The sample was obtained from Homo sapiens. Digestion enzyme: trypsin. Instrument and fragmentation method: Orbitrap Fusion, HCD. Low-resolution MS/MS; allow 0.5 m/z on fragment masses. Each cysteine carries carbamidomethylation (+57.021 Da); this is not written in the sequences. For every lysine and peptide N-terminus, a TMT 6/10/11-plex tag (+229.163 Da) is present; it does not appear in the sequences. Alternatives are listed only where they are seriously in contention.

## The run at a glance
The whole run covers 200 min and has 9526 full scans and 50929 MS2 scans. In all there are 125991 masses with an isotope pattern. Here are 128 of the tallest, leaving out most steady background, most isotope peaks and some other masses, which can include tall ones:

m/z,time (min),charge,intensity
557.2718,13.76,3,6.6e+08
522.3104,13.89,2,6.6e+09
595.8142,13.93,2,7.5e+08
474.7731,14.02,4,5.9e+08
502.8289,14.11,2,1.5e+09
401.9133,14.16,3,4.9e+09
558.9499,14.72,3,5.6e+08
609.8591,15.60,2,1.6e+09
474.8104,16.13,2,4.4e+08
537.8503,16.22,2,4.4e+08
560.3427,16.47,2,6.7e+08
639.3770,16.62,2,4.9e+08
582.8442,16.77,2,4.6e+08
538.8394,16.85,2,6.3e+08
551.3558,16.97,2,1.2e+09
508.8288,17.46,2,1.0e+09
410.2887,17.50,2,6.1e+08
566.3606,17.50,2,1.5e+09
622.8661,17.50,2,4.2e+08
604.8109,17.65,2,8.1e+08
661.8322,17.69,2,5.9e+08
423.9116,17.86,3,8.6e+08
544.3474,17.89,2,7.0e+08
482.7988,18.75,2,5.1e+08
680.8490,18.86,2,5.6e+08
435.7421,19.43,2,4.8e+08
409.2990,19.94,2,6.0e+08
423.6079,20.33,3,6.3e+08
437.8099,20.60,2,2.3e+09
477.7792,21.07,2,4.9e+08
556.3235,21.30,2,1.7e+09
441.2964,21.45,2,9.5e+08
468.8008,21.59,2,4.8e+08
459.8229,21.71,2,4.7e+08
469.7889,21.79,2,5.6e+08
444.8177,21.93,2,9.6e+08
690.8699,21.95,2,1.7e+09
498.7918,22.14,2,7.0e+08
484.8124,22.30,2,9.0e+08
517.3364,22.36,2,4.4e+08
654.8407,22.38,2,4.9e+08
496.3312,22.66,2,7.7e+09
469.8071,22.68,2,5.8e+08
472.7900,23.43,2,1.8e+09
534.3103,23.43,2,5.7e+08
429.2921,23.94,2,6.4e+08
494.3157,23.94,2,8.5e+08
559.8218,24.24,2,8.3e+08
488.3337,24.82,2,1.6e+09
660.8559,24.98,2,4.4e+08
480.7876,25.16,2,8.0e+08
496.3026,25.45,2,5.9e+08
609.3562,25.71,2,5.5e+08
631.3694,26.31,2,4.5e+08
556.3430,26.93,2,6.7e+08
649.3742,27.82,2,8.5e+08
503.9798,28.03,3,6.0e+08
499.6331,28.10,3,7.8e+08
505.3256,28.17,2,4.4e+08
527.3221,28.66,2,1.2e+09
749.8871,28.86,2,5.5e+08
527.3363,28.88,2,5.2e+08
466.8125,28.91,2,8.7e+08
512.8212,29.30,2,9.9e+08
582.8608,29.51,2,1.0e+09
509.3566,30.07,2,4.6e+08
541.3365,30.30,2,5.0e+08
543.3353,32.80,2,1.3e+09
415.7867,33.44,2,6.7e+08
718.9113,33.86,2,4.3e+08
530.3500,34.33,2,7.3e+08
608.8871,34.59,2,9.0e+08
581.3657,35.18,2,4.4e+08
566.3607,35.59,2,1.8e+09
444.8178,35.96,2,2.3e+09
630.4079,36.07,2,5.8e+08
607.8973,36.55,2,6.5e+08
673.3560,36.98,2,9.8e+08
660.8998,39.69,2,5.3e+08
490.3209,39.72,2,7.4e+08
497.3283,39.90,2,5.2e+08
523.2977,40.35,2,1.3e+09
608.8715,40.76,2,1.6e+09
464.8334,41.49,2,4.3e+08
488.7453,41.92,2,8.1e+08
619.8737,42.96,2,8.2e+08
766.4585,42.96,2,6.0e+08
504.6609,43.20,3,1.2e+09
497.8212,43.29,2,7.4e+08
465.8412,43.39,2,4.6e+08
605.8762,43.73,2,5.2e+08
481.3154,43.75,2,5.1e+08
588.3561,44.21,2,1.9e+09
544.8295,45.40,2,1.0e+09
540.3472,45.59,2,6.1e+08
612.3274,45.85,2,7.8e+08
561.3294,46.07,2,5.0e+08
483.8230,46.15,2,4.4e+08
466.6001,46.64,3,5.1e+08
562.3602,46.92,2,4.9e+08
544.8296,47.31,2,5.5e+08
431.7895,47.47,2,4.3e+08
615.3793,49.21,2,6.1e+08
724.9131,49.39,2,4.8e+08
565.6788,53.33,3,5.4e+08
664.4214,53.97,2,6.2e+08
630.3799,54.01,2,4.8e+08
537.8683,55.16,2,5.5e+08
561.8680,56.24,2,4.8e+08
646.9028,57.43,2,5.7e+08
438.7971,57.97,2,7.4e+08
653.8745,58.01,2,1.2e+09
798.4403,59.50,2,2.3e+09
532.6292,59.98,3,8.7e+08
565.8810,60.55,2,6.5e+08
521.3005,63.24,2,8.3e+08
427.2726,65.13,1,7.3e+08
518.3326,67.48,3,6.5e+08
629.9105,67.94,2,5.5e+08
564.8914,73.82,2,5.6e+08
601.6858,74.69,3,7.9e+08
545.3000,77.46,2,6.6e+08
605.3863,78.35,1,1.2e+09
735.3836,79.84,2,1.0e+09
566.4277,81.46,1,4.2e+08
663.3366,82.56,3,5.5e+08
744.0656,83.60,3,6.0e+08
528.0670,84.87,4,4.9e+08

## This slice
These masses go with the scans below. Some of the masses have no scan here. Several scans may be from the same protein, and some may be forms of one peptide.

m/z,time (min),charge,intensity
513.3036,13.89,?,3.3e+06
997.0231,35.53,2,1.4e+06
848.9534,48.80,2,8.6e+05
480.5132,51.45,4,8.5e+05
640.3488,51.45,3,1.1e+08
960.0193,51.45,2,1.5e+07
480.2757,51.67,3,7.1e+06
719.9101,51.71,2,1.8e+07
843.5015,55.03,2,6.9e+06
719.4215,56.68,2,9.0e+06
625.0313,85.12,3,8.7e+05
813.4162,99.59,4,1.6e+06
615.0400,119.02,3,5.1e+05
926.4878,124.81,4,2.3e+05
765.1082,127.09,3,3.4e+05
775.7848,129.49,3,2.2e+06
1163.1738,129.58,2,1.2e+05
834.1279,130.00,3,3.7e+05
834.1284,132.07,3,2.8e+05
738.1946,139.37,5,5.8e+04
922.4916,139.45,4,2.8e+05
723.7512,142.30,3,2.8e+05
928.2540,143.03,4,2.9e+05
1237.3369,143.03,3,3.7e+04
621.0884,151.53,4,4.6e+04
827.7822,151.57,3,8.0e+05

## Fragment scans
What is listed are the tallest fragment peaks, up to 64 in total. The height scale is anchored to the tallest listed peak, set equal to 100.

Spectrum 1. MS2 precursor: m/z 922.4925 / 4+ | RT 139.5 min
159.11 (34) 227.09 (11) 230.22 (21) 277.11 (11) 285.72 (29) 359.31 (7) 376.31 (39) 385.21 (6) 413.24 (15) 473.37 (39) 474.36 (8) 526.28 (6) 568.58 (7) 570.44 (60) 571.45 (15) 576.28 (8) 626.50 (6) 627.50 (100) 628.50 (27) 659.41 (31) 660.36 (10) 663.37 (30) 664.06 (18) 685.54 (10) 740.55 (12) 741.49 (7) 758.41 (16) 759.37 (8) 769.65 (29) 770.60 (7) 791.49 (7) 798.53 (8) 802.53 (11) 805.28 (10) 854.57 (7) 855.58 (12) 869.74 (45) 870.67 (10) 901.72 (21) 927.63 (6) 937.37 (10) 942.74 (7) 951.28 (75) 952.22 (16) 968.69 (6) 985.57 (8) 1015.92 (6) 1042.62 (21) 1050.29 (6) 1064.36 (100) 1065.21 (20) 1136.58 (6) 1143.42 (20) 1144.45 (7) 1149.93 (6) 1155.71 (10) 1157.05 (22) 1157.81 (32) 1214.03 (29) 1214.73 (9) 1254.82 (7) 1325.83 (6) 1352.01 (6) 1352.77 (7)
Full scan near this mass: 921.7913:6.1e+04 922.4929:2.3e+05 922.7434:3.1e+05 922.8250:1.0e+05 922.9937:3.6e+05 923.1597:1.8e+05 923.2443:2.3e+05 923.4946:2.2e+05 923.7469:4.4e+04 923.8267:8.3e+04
Identified fragments: 159.11 imm W; 285.72 y(3)++; 376.31 y(1)+; 473.37 y(2)+; 474.36 y(2)+ 13C; 526.28 b(3)-H2O+; 570.44 y(3)+; 571.45 y(3)+ 13C; 627.50 y(4)+; 628.50 y(4)+ 13C; 659.41 b(4)+; 660.36 b(4)+ 13C; 663.37 b(8)++; 740.55 y(5)+; 758.41 b(5)+; 759.37 b(5)+ 13C; 769.65 b(10)++; 805.28 b(11)++; 854.57 y(6)+; 855.58 b(6)+; 869.74 b(12)++; 951.28 b(13)++; 985.57 y(7)+; 1064.36 b(15)++; 1157.05 b(16)++; 1214.03 b(17)++; 1325.83 b(8)+
Top candidate: EGQDVPLKPDAEYPEWLFEMNLGPPK
Match confidence: 99%
Protein: Large ribosomal subunit protein mL54 (MRPL54, Q6P161)

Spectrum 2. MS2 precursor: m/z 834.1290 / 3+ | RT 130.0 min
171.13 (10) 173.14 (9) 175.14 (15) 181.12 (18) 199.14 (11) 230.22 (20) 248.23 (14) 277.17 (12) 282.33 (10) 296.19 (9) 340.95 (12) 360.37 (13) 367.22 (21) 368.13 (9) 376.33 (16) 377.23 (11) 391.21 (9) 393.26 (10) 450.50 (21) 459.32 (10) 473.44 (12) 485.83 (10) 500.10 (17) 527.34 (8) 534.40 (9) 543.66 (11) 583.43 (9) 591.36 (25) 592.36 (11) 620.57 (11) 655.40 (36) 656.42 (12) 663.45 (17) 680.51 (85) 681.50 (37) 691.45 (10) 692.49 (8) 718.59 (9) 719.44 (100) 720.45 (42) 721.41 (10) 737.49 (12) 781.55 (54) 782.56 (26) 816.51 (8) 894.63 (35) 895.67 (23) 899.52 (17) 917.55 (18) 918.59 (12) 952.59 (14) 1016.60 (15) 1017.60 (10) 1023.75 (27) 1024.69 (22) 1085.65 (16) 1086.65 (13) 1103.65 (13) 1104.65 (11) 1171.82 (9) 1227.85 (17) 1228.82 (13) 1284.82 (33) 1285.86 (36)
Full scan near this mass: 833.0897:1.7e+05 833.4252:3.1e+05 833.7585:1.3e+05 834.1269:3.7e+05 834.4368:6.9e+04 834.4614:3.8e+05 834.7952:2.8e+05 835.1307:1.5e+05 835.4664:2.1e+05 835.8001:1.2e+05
Identified fragments: 175.14 y(1)+; 340.95 y(6)++; 583.43 y(5)+; 591.36 b(3)+; 592.36 b(3)+ 13C; 663.45 y(6)-NH3+; 680.51 y(6)+; 681.50 y(6)+ 13C; 691.45 a(4)+; 719.44 b(4)+; 720.45 b(4)+ 13C; 781.55 y(7)+; 782.56 y(7)+ 13C; 816.51 b(5)+; 894.63 y(8)+; 895.67 y(8)+ 13C; 899.52 b(6)-H2O+; 917.55 b(6)+; 918.59 b(6)+ 13C; 1016.60 b(7)+; 1017.60 b(7)+ 13C; 1023.75 y(9)+; 1024.69 y(9)+ 13C; 1085.65 b(8)-H2O+; 1103.65 b(8)+; 1227.85 y(11)+; 1228.82 y(11)+ 13C; 1284.82 y(12)+
Top candidate: M[+15.9949]S[+27.9949]VQPTVSLGGFEITPPVVLR
Match confidence: 90%
Protein: Nucleophosmin (NPM1, P06748)

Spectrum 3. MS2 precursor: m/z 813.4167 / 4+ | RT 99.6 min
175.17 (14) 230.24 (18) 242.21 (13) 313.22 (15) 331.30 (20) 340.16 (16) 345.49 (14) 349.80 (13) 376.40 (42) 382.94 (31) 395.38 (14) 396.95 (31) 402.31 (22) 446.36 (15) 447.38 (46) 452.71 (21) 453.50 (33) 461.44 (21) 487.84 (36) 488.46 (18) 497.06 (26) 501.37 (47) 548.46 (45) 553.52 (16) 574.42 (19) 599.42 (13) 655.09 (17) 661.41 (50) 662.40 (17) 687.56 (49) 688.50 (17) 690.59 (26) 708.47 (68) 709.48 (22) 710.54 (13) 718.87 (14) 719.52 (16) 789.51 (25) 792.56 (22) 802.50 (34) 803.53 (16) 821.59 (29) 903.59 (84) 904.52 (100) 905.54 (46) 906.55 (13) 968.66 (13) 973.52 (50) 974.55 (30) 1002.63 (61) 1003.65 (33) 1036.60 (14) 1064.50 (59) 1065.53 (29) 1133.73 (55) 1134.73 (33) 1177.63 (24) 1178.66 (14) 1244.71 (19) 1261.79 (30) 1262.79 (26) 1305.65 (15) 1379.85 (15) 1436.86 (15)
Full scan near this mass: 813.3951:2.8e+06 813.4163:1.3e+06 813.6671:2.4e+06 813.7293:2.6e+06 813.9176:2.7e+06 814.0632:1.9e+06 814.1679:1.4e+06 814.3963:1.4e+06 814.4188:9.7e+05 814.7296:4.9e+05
Identified fragments: 376.40 y(1)+; 396.95 b(6)++; 447.38 y(2)+; 453.50 b(7)++; 497.06 b(8)++; 548.46 y(3)+; 655.09 b(11)++; 661.41 b(5)-H2O+; 662.40 b(5)-H2O+ 13C; 690.59 b(12)++; 708.47 y(4)+; 709.48 y(4)+ 13C; 718.87 b(13)++; 792.56 b(6)+; 802.50 y(12)++; 821.59 y(5)+; 968.66 y(6)+; 1064.50 y(18)++; 1379.85 b(12)+; 1436.86 b(13)+
Top candidate: HTGPGILSMANAGPNTN[+0.9840]GSQFFICTAK
Match confidence: 75%
Also possible: HTGPGILSMANAGPNTNGSQ[+0.9840]FFICTAK (10%); HTGPGILSMANAGPN[+0.9840]TNGSQFFICTAK (10%)
Too few site-determining ions to place the modification firmly.
Protein: Peptidyl-prolyl cis-trans isomerase A (PPIA, P62937)

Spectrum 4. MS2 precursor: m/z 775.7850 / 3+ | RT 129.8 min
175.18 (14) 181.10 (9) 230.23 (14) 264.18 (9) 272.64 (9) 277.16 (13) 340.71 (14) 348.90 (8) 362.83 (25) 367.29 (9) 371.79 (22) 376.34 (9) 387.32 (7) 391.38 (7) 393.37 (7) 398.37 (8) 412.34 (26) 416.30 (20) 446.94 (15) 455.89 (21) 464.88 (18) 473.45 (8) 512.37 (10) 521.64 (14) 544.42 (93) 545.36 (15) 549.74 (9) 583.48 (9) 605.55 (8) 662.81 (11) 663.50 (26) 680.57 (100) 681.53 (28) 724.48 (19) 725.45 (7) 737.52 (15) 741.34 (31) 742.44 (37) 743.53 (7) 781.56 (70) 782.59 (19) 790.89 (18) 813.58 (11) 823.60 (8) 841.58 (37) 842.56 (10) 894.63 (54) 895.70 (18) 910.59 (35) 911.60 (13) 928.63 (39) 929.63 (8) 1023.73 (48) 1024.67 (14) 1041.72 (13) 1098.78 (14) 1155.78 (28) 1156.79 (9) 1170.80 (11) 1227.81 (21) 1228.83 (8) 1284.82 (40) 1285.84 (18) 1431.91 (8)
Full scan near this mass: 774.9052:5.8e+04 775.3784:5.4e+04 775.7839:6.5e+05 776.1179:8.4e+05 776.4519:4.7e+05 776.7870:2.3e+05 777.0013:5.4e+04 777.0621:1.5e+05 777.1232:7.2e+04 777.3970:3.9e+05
Against scan 2, this peptide measures about 175.03 Da lighter. The peaks in common include scan 2's y(1)+, y(5)+, y(6)+, y(7)+, y(8)+, y(9)+, y(11)+ and y(12)+. Shifted by that mass: that scan's b(3)+ to 416.30 (b(2)+ here), b(4)+ to 544.42 (b(3)+ here), b(6)+ to 742.44 (b(5)+ here), b(7)+ to 841.58 (b(6)+ here), b(8)+ to 928.63 (b(7)+ here).
Identified fragments: 175.18 y(1)+; 371.79 b(5)++; 387.32 y(3)+; 391.38 y(7)++; 398.37 b(2)-H2O+; 416.30 b(2)+; 464.88 b(7)++; 512.37 y(9)++; 544.42 b(3)+; 545.36 b(3)+ 13C; 583.48 y(5)+; 605.55 y(11)-H2O++; 663.50 y(6)-NH3+; 680.57 y(6)+; 681.53 y(6)+ 13C; 724.48 b(5)-H2O+; 742.44 b(5)+; 781.56 y(7)+; 782.59 y(7)+ 13C; 813.58 a(6)+; 841.58 b(6)+; 842.56 b(6)+ 13C; 894.63 y(8)+; 895.70 y(8)+ 13C; 910.59 b(7)-H2O+; 928.63 b(7)+; 929.63 b(7)+ 13C; 1023.73 y(9)+; 1041.72 b(8)+; 1098.78 b(9)+; 1155.78 b(10)+; 1156.79 b(10)+ 13C; 1170.80 y(10)+; 1227.81 y(11)+; 1228.83 y(11)+ 13C; 1284.82 y(12)+; 1285.84 y(12)+ 13C; 1431.91 b(12)+
Top candidate: SVQPTVSLGGFEITPPVVLR
Match confidence: 99%
Protein: Nucleophosmin (NPM1, P06748)

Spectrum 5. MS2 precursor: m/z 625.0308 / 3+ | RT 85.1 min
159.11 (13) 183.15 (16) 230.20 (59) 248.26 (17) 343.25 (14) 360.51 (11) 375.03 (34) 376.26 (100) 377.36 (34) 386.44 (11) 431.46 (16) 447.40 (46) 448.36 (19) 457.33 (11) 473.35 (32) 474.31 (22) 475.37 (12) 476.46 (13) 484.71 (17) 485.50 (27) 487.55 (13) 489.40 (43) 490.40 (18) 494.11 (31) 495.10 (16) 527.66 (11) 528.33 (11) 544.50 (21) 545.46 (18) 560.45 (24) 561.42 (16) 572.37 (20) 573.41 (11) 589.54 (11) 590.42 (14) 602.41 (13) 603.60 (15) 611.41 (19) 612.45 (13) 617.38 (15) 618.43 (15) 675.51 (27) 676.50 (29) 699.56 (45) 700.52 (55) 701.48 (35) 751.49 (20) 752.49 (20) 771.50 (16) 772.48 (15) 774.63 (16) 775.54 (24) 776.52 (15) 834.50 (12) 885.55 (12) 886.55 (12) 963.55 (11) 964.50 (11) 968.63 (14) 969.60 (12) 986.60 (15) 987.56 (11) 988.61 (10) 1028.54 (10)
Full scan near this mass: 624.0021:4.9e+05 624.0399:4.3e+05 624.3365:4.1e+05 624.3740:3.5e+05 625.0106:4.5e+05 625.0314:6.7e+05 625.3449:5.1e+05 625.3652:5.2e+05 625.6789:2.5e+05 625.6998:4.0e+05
Identified fragments: 343.25 b(1)+; 376.26 y(1)+; 377.36 y(1)+ 13C; 447.40 y(2)+; 448.36 y(2)+ 13C; 457.33 b(2)+; 494.11 b(7)++; 560.45 y(3)+; 572.37 b(3)+; 675.51 y(4)+; 700.52 b(4)+; 771.50 b(5)+; 774.63 y(5)+; 885.55 b(6)+; 986.60 b(7)+; 987.56 b(7)+ 13C
Top candidate: LNDQANTLVDLAK
Match confidence: 99%
Protein: Small conductance calcium-activated potassium channel protein 2 (KCNN2, Q9H2S1)

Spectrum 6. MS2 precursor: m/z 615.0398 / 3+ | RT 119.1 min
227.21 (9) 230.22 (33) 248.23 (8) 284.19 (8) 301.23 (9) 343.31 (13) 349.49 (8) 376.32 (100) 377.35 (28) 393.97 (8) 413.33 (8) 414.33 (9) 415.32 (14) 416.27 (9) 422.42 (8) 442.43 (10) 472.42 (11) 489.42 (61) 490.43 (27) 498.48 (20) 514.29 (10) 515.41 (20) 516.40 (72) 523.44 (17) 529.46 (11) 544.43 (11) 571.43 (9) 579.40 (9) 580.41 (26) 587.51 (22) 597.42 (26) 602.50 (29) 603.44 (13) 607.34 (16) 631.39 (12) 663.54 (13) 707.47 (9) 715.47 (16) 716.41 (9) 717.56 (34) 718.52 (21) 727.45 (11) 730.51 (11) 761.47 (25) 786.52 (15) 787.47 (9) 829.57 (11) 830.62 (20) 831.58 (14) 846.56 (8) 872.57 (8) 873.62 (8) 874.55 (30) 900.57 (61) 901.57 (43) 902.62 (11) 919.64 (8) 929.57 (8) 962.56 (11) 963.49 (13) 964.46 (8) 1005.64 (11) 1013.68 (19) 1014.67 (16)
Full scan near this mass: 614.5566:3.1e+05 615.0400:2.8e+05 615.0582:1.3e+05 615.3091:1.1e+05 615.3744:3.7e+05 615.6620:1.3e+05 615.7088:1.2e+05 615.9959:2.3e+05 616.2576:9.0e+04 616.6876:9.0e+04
Identified fragments: 343.31 b(1)+; 376.32 y(1)+; 377.35 y(1)+ 13C; 393.97 b(7)++; 413.33 b(8)-H2O++; 422.42 b(8)++; 472.42 y(2)-NH3+ or y(6)++; 489.42 y(2)+; 490.43 y(2)+ 13C; 498.48 b(10)-H2O++; 529.46 y(8)++; 571.43 b(4)+; 602.50 y(3)+; 603.44 y(3)+ 13C; 715.47 b(6)+; 716.41 b(6)+ 13C; 717.56 y(4)+; 786.52 b(7)+; 787.47 b(7)+ 13C; 830.62 y(5)+; 831.58 y(5)+ 13C; 900.57 b(9)+; 901.57 b(9)+ 13C; 1013.68 b(10)+
Top candidate: LGNGSGAGGILDLLK
Match confidence: 99%
Protein: Histone lysine demethylase PHF8 (PHF8, Q9UPP1)

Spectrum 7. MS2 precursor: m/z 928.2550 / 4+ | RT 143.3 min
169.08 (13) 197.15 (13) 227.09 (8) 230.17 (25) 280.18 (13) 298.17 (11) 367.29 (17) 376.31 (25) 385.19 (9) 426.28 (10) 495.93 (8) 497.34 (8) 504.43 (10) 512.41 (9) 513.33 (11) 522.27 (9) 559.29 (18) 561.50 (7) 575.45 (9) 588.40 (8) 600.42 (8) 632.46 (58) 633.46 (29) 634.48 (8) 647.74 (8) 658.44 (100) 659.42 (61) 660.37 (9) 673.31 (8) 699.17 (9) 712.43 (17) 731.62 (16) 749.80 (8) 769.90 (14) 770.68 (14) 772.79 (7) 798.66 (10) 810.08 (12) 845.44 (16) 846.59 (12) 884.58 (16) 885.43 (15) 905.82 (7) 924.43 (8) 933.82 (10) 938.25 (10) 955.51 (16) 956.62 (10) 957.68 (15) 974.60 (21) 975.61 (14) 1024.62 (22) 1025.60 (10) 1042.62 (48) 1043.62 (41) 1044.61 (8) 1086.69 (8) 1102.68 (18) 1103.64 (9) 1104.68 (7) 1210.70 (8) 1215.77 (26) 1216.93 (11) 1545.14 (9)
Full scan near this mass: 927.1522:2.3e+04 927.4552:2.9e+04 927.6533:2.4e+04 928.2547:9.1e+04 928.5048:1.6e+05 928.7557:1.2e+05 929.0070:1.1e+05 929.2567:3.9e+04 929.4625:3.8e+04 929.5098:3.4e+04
Identified fragments: 280.18 b(3)++; 376.31 y(1)+; 504.43 y(2)+; 559.29 b(3)+; 575.45 y(3)+; 632.46 y(4)+; 633.46 y(4)+ 13C; 658.44 b(4)+; 731.62 y(5)+; 798.66 b(14)++; 845.44 y(6)+; 884.58 b(6)+; 955.51 b(7)+; 957.68 y(7)-NH3+; 974.60 y(7)+; 975.61 y(7)+ 13C; 1024.62 b(8)-H2O+; 1025.60 b(8)-H2O+ 13C; 1042.62 b(8)+; 1086.69 y(19)++; 1102.68 y(8)+; 1103.64 y(8)+ 13C; 1210.70 a(10)+; 1215.77 y(9)+; 1216.93 y(9)+ 13C
Top candidate: EEAVPEASPVTQAGASVITVETVIQENVGAQK
Match confidence: 99%
Protein: Band 4.1-like protein 2 (EPB41L2, O43491)

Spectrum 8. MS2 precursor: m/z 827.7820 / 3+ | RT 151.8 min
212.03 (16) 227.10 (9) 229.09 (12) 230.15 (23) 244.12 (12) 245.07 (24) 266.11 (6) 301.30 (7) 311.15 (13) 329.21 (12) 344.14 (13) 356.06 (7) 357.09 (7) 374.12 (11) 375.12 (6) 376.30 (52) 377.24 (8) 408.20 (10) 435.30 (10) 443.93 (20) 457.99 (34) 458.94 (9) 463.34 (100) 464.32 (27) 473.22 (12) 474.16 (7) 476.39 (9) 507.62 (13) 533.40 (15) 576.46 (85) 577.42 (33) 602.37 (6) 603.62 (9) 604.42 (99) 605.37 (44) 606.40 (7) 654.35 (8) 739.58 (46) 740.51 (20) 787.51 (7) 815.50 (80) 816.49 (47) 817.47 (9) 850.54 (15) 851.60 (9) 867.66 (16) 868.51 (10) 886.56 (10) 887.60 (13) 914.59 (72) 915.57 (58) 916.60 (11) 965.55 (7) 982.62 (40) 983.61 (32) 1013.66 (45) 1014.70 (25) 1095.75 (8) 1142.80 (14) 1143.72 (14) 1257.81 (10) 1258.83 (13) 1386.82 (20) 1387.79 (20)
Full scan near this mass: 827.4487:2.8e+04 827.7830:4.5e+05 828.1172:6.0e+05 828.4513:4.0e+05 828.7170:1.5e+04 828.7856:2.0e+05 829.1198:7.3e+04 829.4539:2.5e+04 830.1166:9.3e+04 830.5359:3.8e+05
Identified fragments: 301.30 a(1)+; 329.21 b(1)+; 376.30 y(1)+; 377.24 y(1)+ 13C; 457.99 b(7)++; 463.34 y(2)+; 464.32 y(2)+ 13C; 476.39 b(2)+; 533.40 b(3)+; 576.46 y(3)+; 577.42 y(3)+ 13C; 604.42 b(4)+; 605.37 b(4)+ 13C; 739.58 y(4)+; 740.51 y(4)+ 13C; 787.51 a(6)+; 815.50 b(6)+; 816.49 b(6)+ 13C; 850.54 y(5)-NH3+; 851.60 y(5)-NH3+ 13C; 867.66 y(5)+; 868.51 y(5)+ 13C; 886.56 a(7)+; 914.59 b(7)+; 965.55 y(6)-NH3+; 982.62 y(6)+; 983.61 y(6)+ 13C; 1013.66 b(8)+; 1014.70 b(8)+ 13C; 1095.75 y(7)+; 1142.80 b(9)+; 1257.81 b(10)+; 1386.82 b(11)+; 1387.79 b(11)+ 13C
Top candidate: VFGAPNVVEDEIDQYLSK
Match confidence: 99%
Protein: Nuclear protein localization protein 4 homolog (NPLOC4, Q8TAT6)

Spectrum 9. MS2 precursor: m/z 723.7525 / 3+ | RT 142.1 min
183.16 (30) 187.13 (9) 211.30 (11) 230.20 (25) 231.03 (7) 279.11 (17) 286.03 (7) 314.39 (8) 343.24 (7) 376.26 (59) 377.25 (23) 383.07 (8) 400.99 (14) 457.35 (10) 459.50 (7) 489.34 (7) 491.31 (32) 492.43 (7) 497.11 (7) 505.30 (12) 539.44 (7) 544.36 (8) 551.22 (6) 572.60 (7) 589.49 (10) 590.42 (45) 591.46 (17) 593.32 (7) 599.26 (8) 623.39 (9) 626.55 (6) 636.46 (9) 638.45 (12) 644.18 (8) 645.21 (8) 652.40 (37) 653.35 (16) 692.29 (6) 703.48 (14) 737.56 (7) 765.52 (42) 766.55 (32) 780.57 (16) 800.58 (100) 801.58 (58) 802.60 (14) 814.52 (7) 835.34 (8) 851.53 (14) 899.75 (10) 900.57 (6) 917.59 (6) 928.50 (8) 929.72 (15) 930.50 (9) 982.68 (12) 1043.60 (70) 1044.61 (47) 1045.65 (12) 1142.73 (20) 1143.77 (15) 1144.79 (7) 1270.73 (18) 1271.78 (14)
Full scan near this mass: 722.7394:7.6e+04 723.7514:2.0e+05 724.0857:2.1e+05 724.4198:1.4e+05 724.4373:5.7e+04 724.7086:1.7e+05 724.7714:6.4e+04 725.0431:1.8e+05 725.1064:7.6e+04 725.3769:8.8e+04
Identified fragments: 376.26 y(1)+; 400.99 y(5)++; 491.31 y(2)+; 492.43 y(2)+ 13C; 505.30 b(2)+; 590.42 y(3)+; 591.46 y(3)+ 13C; 652.40 b(3)+; 653.35 b(3)+ 13C; 703.48 y(4)+; 737.56 a(4)+; 765.52 b(4)+; 800.58 y(5)+; 801.58 y(5)+ 13C; 899.75 y(6)+; 928.50 b(5)+; 1043.60 b(6)+; 1044.61 b(6)+ 13C; 1142.73 b(7)+; 1143.77 b(7)+ 13C; 1270.73 b(8)+; 1271.78 b(8)+ 13C
Top candidate: FQFLYDVQVPIVDK
Match confidence: 99%
Protein: Monofunctional C1-tetrahydrofolate synthase, mitochondrial (MTHFD1L, Q6UB35)

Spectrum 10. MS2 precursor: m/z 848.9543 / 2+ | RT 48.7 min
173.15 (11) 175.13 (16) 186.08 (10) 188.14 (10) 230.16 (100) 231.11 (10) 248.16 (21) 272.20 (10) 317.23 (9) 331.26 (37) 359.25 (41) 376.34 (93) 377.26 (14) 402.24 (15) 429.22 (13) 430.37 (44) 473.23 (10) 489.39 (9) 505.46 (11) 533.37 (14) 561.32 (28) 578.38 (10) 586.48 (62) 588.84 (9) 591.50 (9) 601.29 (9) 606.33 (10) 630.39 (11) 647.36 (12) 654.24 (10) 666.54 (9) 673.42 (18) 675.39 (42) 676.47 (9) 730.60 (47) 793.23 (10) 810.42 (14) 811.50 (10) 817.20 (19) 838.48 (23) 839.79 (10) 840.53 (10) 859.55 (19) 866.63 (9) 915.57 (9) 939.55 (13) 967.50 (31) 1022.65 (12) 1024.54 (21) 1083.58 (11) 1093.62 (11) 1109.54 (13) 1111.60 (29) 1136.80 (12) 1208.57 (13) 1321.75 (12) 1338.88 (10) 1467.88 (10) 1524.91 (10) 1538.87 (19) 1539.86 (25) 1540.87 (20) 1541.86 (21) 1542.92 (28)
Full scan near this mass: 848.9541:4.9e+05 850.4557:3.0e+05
Identified fragments: 331.26 a(1)+; 359.25 b(1)+; 376.34 y(1)+; 377.26 y(1)+ 13C; 402.24 a(2)+; 430.37 b(2)+ or y(6)++; 489.39 y(2)+; 533.37 a(3)+; 561.32 b(3)+; 586.48 y(3)+; 647.36 a(4)+; 673.42 y(4)+; 675.39 b(4)+; 676.47 b(4)+ 13C; 730.60 y(5)+; 810.42 a(5)+; 838.48 b(5)+; 859.55 y(6)+; 939.55 a(6)+; 967.50 b(6)+; 1022.65 y(7)+; 1024.54 b(7)+; 1083.58 a(8)+; 1093.62 b(8)-H2O+; 1111.60 b(8)+; 1136.80 y(8)+; 1208.57 b(9)+; 1321.75 b(10)+ or y(10)-NH3+; 1338.88 y(10)+
Top candidate: EAMNYEGSPIK
Match confidence: 99%
Protein: Nucleophosmin (NPM1, P06748)

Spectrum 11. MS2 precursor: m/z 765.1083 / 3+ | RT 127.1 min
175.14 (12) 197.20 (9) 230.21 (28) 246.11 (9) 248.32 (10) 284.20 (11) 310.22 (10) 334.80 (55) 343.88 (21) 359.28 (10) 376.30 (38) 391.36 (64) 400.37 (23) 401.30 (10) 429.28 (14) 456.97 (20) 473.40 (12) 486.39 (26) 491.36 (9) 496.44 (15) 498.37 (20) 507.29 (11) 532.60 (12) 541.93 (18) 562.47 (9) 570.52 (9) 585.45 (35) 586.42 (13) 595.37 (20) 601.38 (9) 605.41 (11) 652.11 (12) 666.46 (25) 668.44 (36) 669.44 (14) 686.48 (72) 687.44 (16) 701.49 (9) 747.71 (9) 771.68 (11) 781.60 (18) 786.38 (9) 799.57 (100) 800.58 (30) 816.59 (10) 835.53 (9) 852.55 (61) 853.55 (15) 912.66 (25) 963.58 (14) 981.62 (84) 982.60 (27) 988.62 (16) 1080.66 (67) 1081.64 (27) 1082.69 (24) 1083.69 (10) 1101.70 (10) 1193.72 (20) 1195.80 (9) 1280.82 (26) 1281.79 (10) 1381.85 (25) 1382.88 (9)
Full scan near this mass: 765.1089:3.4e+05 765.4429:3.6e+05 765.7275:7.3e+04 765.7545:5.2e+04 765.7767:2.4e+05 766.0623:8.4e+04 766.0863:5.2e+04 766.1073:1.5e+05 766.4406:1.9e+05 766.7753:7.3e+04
Identified fragments: 175.14 y(1)+; 246.11 y(2)+; 359.28 y(3)+; 486.39 b(3)+; 491.36 y(9)++; 496.44 y(4)+; 570.52 y(16)+++; 585.45 b(4)+; 586.42 b(4)+ 13C; 595.37 y(5)+; 666.46 y(6)+; 668.44 b(5)-H2O+; 686.48 b(5)+; 687.44 b(5)+ 13C; 781.60 b(6)-H2O+; 799.57 b(6)+; 800.58 b(6)+ 13C; 835.53 y(8)-NH3+; 852.55 y(8)+; 853.55 y(8)+ 13C; 912.66 b(7)+; 963.58 y(9)-H2O+; 981.62 y(9)+; 982.60 y(9)+ 13C; 1080.66 y(10)+; 1081.64 y(10)+ 13C; 1193.72 y(11)+; 1195.80 b(10)-H2O+; 1280.82 y(12)+; 1281.79 y(12)+ 13C; 1381.85 y(13)+; 1382.88 y(13)+ 13C
Top candidate: AANVTLLTSLVEGEAVHLAR
Match confidence: 99%
Protein: Transcription factor AP-2-alpha (TFAP2A, P05549) (or a close relative)

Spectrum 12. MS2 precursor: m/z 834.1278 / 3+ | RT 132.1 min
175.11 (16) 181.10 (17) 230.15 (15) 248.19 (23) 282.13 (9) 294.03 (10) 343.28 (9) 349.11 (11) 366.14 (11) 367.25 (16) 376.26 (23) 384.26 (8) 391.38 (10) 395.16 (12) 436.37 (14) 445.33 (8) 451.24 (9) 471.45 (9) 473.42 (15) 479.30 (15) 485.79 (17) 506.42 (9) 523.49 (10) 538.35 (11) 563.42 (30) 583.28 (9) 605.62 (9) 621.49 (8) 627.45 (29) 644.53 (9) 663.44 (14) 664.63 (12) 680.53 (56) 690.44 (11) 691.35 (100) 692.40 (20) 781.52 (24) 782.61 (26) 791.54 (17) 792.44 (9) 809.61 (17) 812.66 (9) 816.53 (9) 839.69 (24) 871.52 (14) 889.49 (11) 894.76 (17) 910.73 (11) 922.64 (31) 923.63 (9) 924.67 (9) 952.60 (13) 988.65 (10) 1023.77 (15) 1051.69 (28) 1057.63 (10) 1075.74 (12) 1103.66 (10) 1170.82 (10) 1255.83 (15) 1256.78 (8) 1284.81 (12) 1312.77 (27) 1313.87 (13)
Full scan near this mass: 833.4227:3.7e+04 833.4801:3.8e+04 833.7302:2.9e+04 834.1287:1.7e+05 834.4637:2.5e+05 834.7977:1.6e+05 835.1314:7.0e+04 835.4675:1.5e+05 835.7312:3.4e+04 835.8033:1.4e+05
Same precursor as scan 2, but 2 min later. A modification may sit on another residue here, which would move the fragments between the two sites. The peaks in common include that scan's y(1)+, y(5)+ and y(6)+.
Identified fragments: 175.11 y(1)+; 436.37 a(2)+; 563.42 b(3)+; 583.28 y(5)+; 663.44 y(6)-NH3+ or a(4)+; 680.53 y(6)+; 691.35 b(4)+; 692.40 b(4)+ 13C; 791.54 y(7)-H2O+; 792.44 y(7)-H2O+ 13C; 809.61 y(7)+; 871.52 b(6)-H2O+; 889.49 b(6)+; 922.64 y(8)+; 923.63 y(8)+ 13C; 988.65 b(7)+; 1051.69 y(9)+; 1057.63 b(18)++ or b(8)-H2O+; 1075.74 b(8)+; 1255.83 y(11)+; 1256.78 y(11)+ 13C; 1312.77 y(12)+; 1313.87 y(12)+ 13C
Top candidate: M[+15.9949]SVQPTVSLGGFEIT[+27.9949]PPVVLR
Match confidence: 80%
Also possible: M[+15.9949]SVQPTVS[+27.9949]LGGFEITPPVVLR (5%)
Too few site-determining ions to place the modification firmly.
Protein: Nucleophosmin (NPM1, P06748)

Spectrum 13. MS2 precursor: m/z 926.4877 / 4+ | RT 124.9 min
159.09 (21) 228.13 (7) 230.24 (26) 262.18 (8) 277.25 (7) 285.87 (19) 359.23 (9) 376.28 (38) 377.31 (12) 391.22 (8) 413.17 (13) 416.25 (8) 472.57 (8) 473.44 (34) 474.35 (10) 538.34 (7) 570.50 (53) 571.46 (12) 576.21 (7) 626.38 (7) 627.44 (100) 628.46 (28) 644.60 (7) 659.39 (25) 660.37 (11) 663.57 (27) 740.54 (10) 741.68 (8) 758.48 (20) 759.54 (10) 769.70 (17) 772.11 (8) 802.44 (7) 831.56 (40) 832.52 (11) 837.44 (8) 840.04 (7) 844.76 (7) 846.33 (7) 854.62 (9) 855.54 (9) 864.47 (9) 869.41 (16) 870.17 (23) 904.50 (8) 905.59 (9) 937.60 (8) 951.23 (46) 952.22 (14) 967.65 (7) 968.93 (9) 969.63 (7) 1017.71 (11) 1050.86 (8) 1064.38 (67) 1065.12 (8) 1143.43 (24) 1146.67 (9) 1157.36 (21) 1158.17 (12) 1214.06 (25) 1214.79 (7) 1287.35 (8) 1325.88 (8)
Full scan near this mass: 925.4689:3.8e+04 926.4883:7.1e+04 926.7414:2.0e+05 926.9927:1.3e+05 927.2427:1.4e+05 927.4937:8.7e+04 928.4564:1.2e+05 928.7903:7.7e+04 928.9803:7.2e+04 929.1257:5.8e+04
Against scan 1, the neutral mass is about 15.98 Da heavier. Shared peaks include scan 1's b(17)++, y(1)+, y(2)+, y(3)+, y(3)++, y(4)+, y(5)+ and y(6)+.
Identified fragments: 159.09 imm W; 285.87 y(3)++; 359.23 b(1)+; 376.28 y(1)+; 377.31 y(1)+ 13C; 416.25 b(2)+; 473.44 y(2)+; 474.35 y(2)+ 13C; 570.50 y(3)+; 571.46 y(3)+ 13C; 627.44 y(4)+; 628.46 y(4)+ 13C; 659.39 b(4)+; 660.37 b(4)+ 13C; 663.57 b(8)++; 740.54 y(5)+; 758.48 b(5)+; 759.54 b(5)+ 13C; 769.70 b(10)++; 854.62 y(6)+; 855.54 b(6)+; 951.23 b(13)++; 1064.38 b(15)++; 1157.36 b(16)++; 1214.06 b(17)++; 1287.35 b(18)++; 1325.88 b(8)+
Top candidate: EGQDVPLKPDAEYPEWLFEM[+15.9949]NLGPPK
Match confidence: 99%
Protein: Large ribosomal subunit protein mL54 (MRPL54, Q6P161)

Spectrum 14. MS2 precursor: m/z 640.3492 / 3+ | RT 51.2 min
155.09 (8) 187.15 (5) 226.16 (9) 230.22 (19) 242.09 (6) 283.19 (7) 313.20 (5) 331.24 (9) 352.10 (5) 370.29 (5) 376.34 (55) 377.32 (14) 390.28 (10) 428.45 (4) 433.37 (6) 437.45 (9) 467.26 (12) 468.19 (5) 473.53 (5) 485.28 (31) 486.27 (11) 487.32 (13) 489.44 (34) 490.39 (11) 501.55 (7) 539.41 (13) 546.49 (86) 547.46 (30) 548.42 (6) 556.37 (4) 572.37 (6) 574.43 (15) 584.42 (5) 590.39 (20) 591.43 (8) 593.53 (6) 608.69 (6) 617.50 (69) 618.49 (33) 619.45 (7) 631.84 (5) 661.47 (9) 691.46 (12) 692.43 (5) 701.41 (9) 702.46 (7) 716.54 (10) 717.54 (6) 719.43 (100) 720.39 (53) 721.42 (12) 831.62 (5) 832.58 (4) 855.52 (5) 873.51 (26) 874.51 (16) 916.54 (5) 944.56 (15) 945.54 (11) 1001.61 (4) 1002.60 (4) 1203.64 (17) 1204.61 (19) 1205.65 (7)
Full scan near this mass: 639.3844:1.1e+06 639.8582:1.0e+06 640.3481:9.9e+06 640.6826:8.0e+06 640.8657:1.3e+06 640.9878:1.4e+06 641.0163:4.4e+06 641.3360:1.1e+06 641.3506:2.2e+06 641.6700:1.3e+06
Identified fragments: 376.34 y(1)+; 377.32 y(1)+ 13C; 390.28 b(1)+; 437.45 b(6)++; 489.44 y(2)+; 490.39 y(2)+ 13C; 501.55 b(8)++; 546.49 y(3)+; 547.46 y(3)+ 13C; 572.37 b(3)-H2O+; 590.39 b(3)+; 591.43 b(3)+ 13C; 593.53 b(10)-H2O++; 617.50 y(4)+; 618.49 y(4)+ 13C; 691.46 a(4)+; 701.41 b(4)-H2O+; 716.54 y(5)+; 717.54 y(5)+ 13C; 719.43 b(4)+; 720.39 b(4)+ 13C; 831.62 y(6)+; 855.52 b(6)-H2O+; 873.51 b(6)+; 874.51 b(6)+ 13C; 944.56 b(7)+; 945.54 b(7)+ 13C; 1001.61 b(8)+; 1203.64 b(10)+
Top candidate: CVTEPGAGSDVAGIK
Match confidence: 99%
Protein: Medium-chain specific acyl-CoA dehydrogenase, mitochondrial (ACADM, P11310)

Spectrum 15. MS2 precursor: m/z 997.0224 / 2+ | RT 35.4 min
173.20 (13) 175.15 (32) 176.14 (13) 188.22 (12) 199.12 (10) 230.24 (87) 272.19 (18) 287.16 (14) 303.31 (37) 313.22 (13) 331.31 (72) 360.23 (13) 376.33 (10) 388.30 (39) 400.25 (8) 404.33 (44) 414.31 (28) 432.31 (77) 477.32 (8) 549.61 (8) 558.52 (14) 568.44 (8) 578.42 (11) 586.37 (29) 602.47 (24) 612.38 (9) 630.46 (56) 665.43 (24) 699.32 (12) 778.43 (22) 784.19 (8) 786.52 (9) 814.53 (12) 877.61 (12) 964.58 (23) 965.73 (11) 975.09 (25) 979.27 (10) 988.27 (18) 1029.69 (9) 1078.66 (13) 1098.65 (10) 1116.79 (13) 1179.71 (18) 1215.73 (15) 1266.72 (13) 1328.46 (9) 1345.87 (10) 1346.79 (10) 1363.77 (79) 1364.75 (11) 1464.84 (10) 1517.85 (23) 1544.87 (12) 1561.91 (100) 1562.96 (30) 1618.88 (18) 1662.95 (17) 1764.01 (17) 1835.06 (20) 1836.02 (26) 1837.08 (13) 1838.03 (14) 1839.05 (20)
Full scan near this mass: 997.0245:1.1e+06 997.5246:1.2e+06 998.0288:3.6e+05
Identified fragments: 175.15 y(1)+; 272.19 y(2)-NH3+; 303.31 a(1)+; 331.31 b(1)+; 404.33 a(2)+; 414.31 b(2)-H2O+; 432.31 b(2)+; 477.32 y(4)+; 578.42 y(5)+; 602.47 a(4)+; 612.38 b(4)-H2O+; 630.46 b(4)+; 665.43 y(6)+; 778.43 y(7)+; 786.52 a(6)+; 814.53 b(6)+; 877.61 y(8)+; 964.58 y(9)+; 965.73 y(9)+ 13C; 988.27 precursor-H2O++; 1029.69 b(8)+; 1078.66 y(10)+; 1098.65 b(9)-H2O+; 1116.79 b(9)+; 1179.71 y(11)+; 1215.73 b(10)+; 1266.72 y(12)+; 1363.77 y(13)+; 1364.75 y(13)+ 13C; 1464.84 y(14)+; 1544.87 y(15)-NH3+; 1561.91 y(15)+; 1562.96 y(15)+ 13C; 1662.95 y(16)+
Top candidate: TTPTPSTNSVLSTSTNR
Match confidence: 99%
Protein: Serine/threonine-protein kinase MARK2 (MARK2, Q7KZI7)

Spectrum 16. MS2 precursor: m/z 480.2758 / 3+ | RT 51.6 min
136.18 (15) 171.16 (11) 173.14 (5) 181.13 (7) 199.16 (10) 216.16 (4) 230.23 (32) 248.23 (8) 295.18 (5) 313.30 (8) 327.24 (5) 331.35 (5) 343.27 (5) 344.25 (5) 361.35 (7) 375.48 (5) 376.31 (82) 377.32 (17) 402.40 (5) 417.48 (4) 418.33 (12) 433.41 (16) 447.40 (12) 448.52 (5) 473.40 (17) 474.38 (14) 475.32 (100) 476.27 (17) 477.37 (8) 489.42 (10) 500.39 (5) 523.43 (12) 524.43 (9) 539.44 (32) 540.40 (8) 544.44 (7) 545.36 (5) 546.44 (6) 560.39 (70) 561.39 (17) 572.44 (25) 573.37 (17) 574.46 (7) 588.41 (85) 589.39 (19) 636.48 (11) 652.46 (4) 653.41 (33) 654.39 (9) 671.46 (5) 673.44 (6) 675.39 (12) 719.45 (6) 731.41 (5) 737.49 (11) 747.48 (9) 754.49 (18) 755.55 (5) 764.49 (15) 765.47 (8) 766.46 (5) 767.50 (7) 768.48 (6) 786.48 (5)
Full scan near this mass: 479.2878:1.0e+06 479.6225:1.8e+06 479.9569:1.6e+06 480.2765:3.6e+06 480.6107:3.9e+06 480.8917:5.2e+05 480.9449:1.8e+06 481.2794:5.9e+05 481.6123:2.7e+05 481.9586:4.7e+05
Identified fragments: 136.18 imm Y; 327.24 y(3)++; 343.27 b(5)++; 361.35 b(1)+; 376.31 y(1)+; 377.32 y(1)+ 13C; 418.33 b(2)+; 447.40 a(3)+; 475.32 b(3)+; 476.27 b(3)+ 13C; 523.43 b(8)-H2O++; 539.44 y(2)+; 540.40 y(2)+ 13C; 588.41 b(4)+; 589.39 b(4)+ 13C; 653.41 y(3)+; 654.39 y(3)+ 13C; 737.49 y(4)-NH3+; 754.49 y(4)+; 755.55 y(4)+ 13C; 786.48 b(6)+
Top candidate: MGGIPTNYK
Match confidence: 99%
Protein: Succinate dehydrogenase [ubiquinone] flavoprotein subunit, mitochondrial (SDHA, P31040)

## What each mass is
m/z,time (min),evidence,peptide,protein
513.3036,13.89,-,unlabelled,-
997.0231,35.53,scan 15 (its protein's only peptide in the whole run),TTPTPSTNSVLSTSTNR,MARK2 (rests on one peptide)
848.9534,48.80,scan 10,EAMNYEGSPIK,NPM1
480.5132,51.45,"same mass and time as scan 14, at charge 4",CVTEPGAGSDVAGIK,ACADM
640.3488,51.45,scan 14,CVTEPGAGSDVAGIK,ACADM
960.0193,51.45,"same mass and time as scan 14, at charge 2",CVTEPGAGSDVAGIK,ACADM
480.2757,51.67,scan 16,MGGIPTNYK,SDHA
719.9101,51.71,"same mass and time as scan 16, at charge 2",MGGIPTNYK,SDHA
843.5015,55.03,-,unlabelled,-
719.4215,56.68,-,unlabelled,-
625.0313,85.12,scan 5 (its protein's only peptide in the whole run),LNDQANTLVDLAK,KCNN2 (rests on one peptide)
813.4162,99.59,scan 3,HTGPGILSMANAGPNTN[+0.9840]GSQFFICTAK (site uncertain),PPIA
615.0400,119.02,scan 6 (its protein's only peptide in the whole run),LGNGSGAGGILDLLK,PHF8 (rests on one peptide)
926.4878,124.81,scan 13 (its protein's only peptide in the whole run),EGQDVPLKPDAEYPEWLFEM[+15.9949]NLGPPK,MRPL54 (rests on one peptide)
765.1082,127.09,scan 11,AANVTLLTSLVEGEAVHLAR,TFAP2A (or a close relative)
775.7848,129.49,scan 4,SVQPTVSLGGFEITPPVVLR,NPM1
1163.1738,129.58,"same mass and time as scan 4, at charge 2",SVQPTVSLGGFEITPPVVLR,NPM1
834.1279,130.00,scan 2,M[+15.9949]S[+27.9949]VQPTVSLGGFEITPPVVLR,NPM1
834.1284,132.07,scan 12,M[+15.9949]SVQPTVSLGGFEIT[+27.9949]PPVVLR (site uncertain),NPM1
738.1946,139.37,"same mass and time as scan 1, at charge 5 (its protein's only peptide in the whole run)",EGQDVPLKPDAEYPEWLFEMNLGPPK,MRPL54 (rests on one peptide)
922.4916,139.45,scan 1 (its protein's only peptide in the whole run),EGQDVPLKPDAEYPEWLFEMNLGPPK,MRPL54 (rests on one peptide)
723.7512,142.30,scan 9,FQFLYDVQVPIVDK,MTHFD1L
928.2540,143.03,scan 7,EEAVPEASPVTQAGASVITVETVIQENVGAQK,EPB41L2
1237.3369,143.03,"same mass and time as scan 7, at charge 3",EEAVPEASPVTQAGASVITVETVIQENVGAQK,EPB41L2
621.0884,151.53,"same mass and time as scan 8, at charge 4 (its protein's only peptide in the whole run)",VFGAPNVVEDEIDQYLSK,NPLOC4 (rests on one peptide)
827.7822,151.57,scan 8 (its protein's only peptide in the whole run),VFGAPNVVEDEIDQYLSK,NPLOC4 (rests on one peptide)

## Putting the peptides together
- Scans 2, 4, 10 and 12: 3 peptides of Nucleophosmin (NPM1, P06748). These scans cover residues 63-73 and 81-101 of its 294 residues.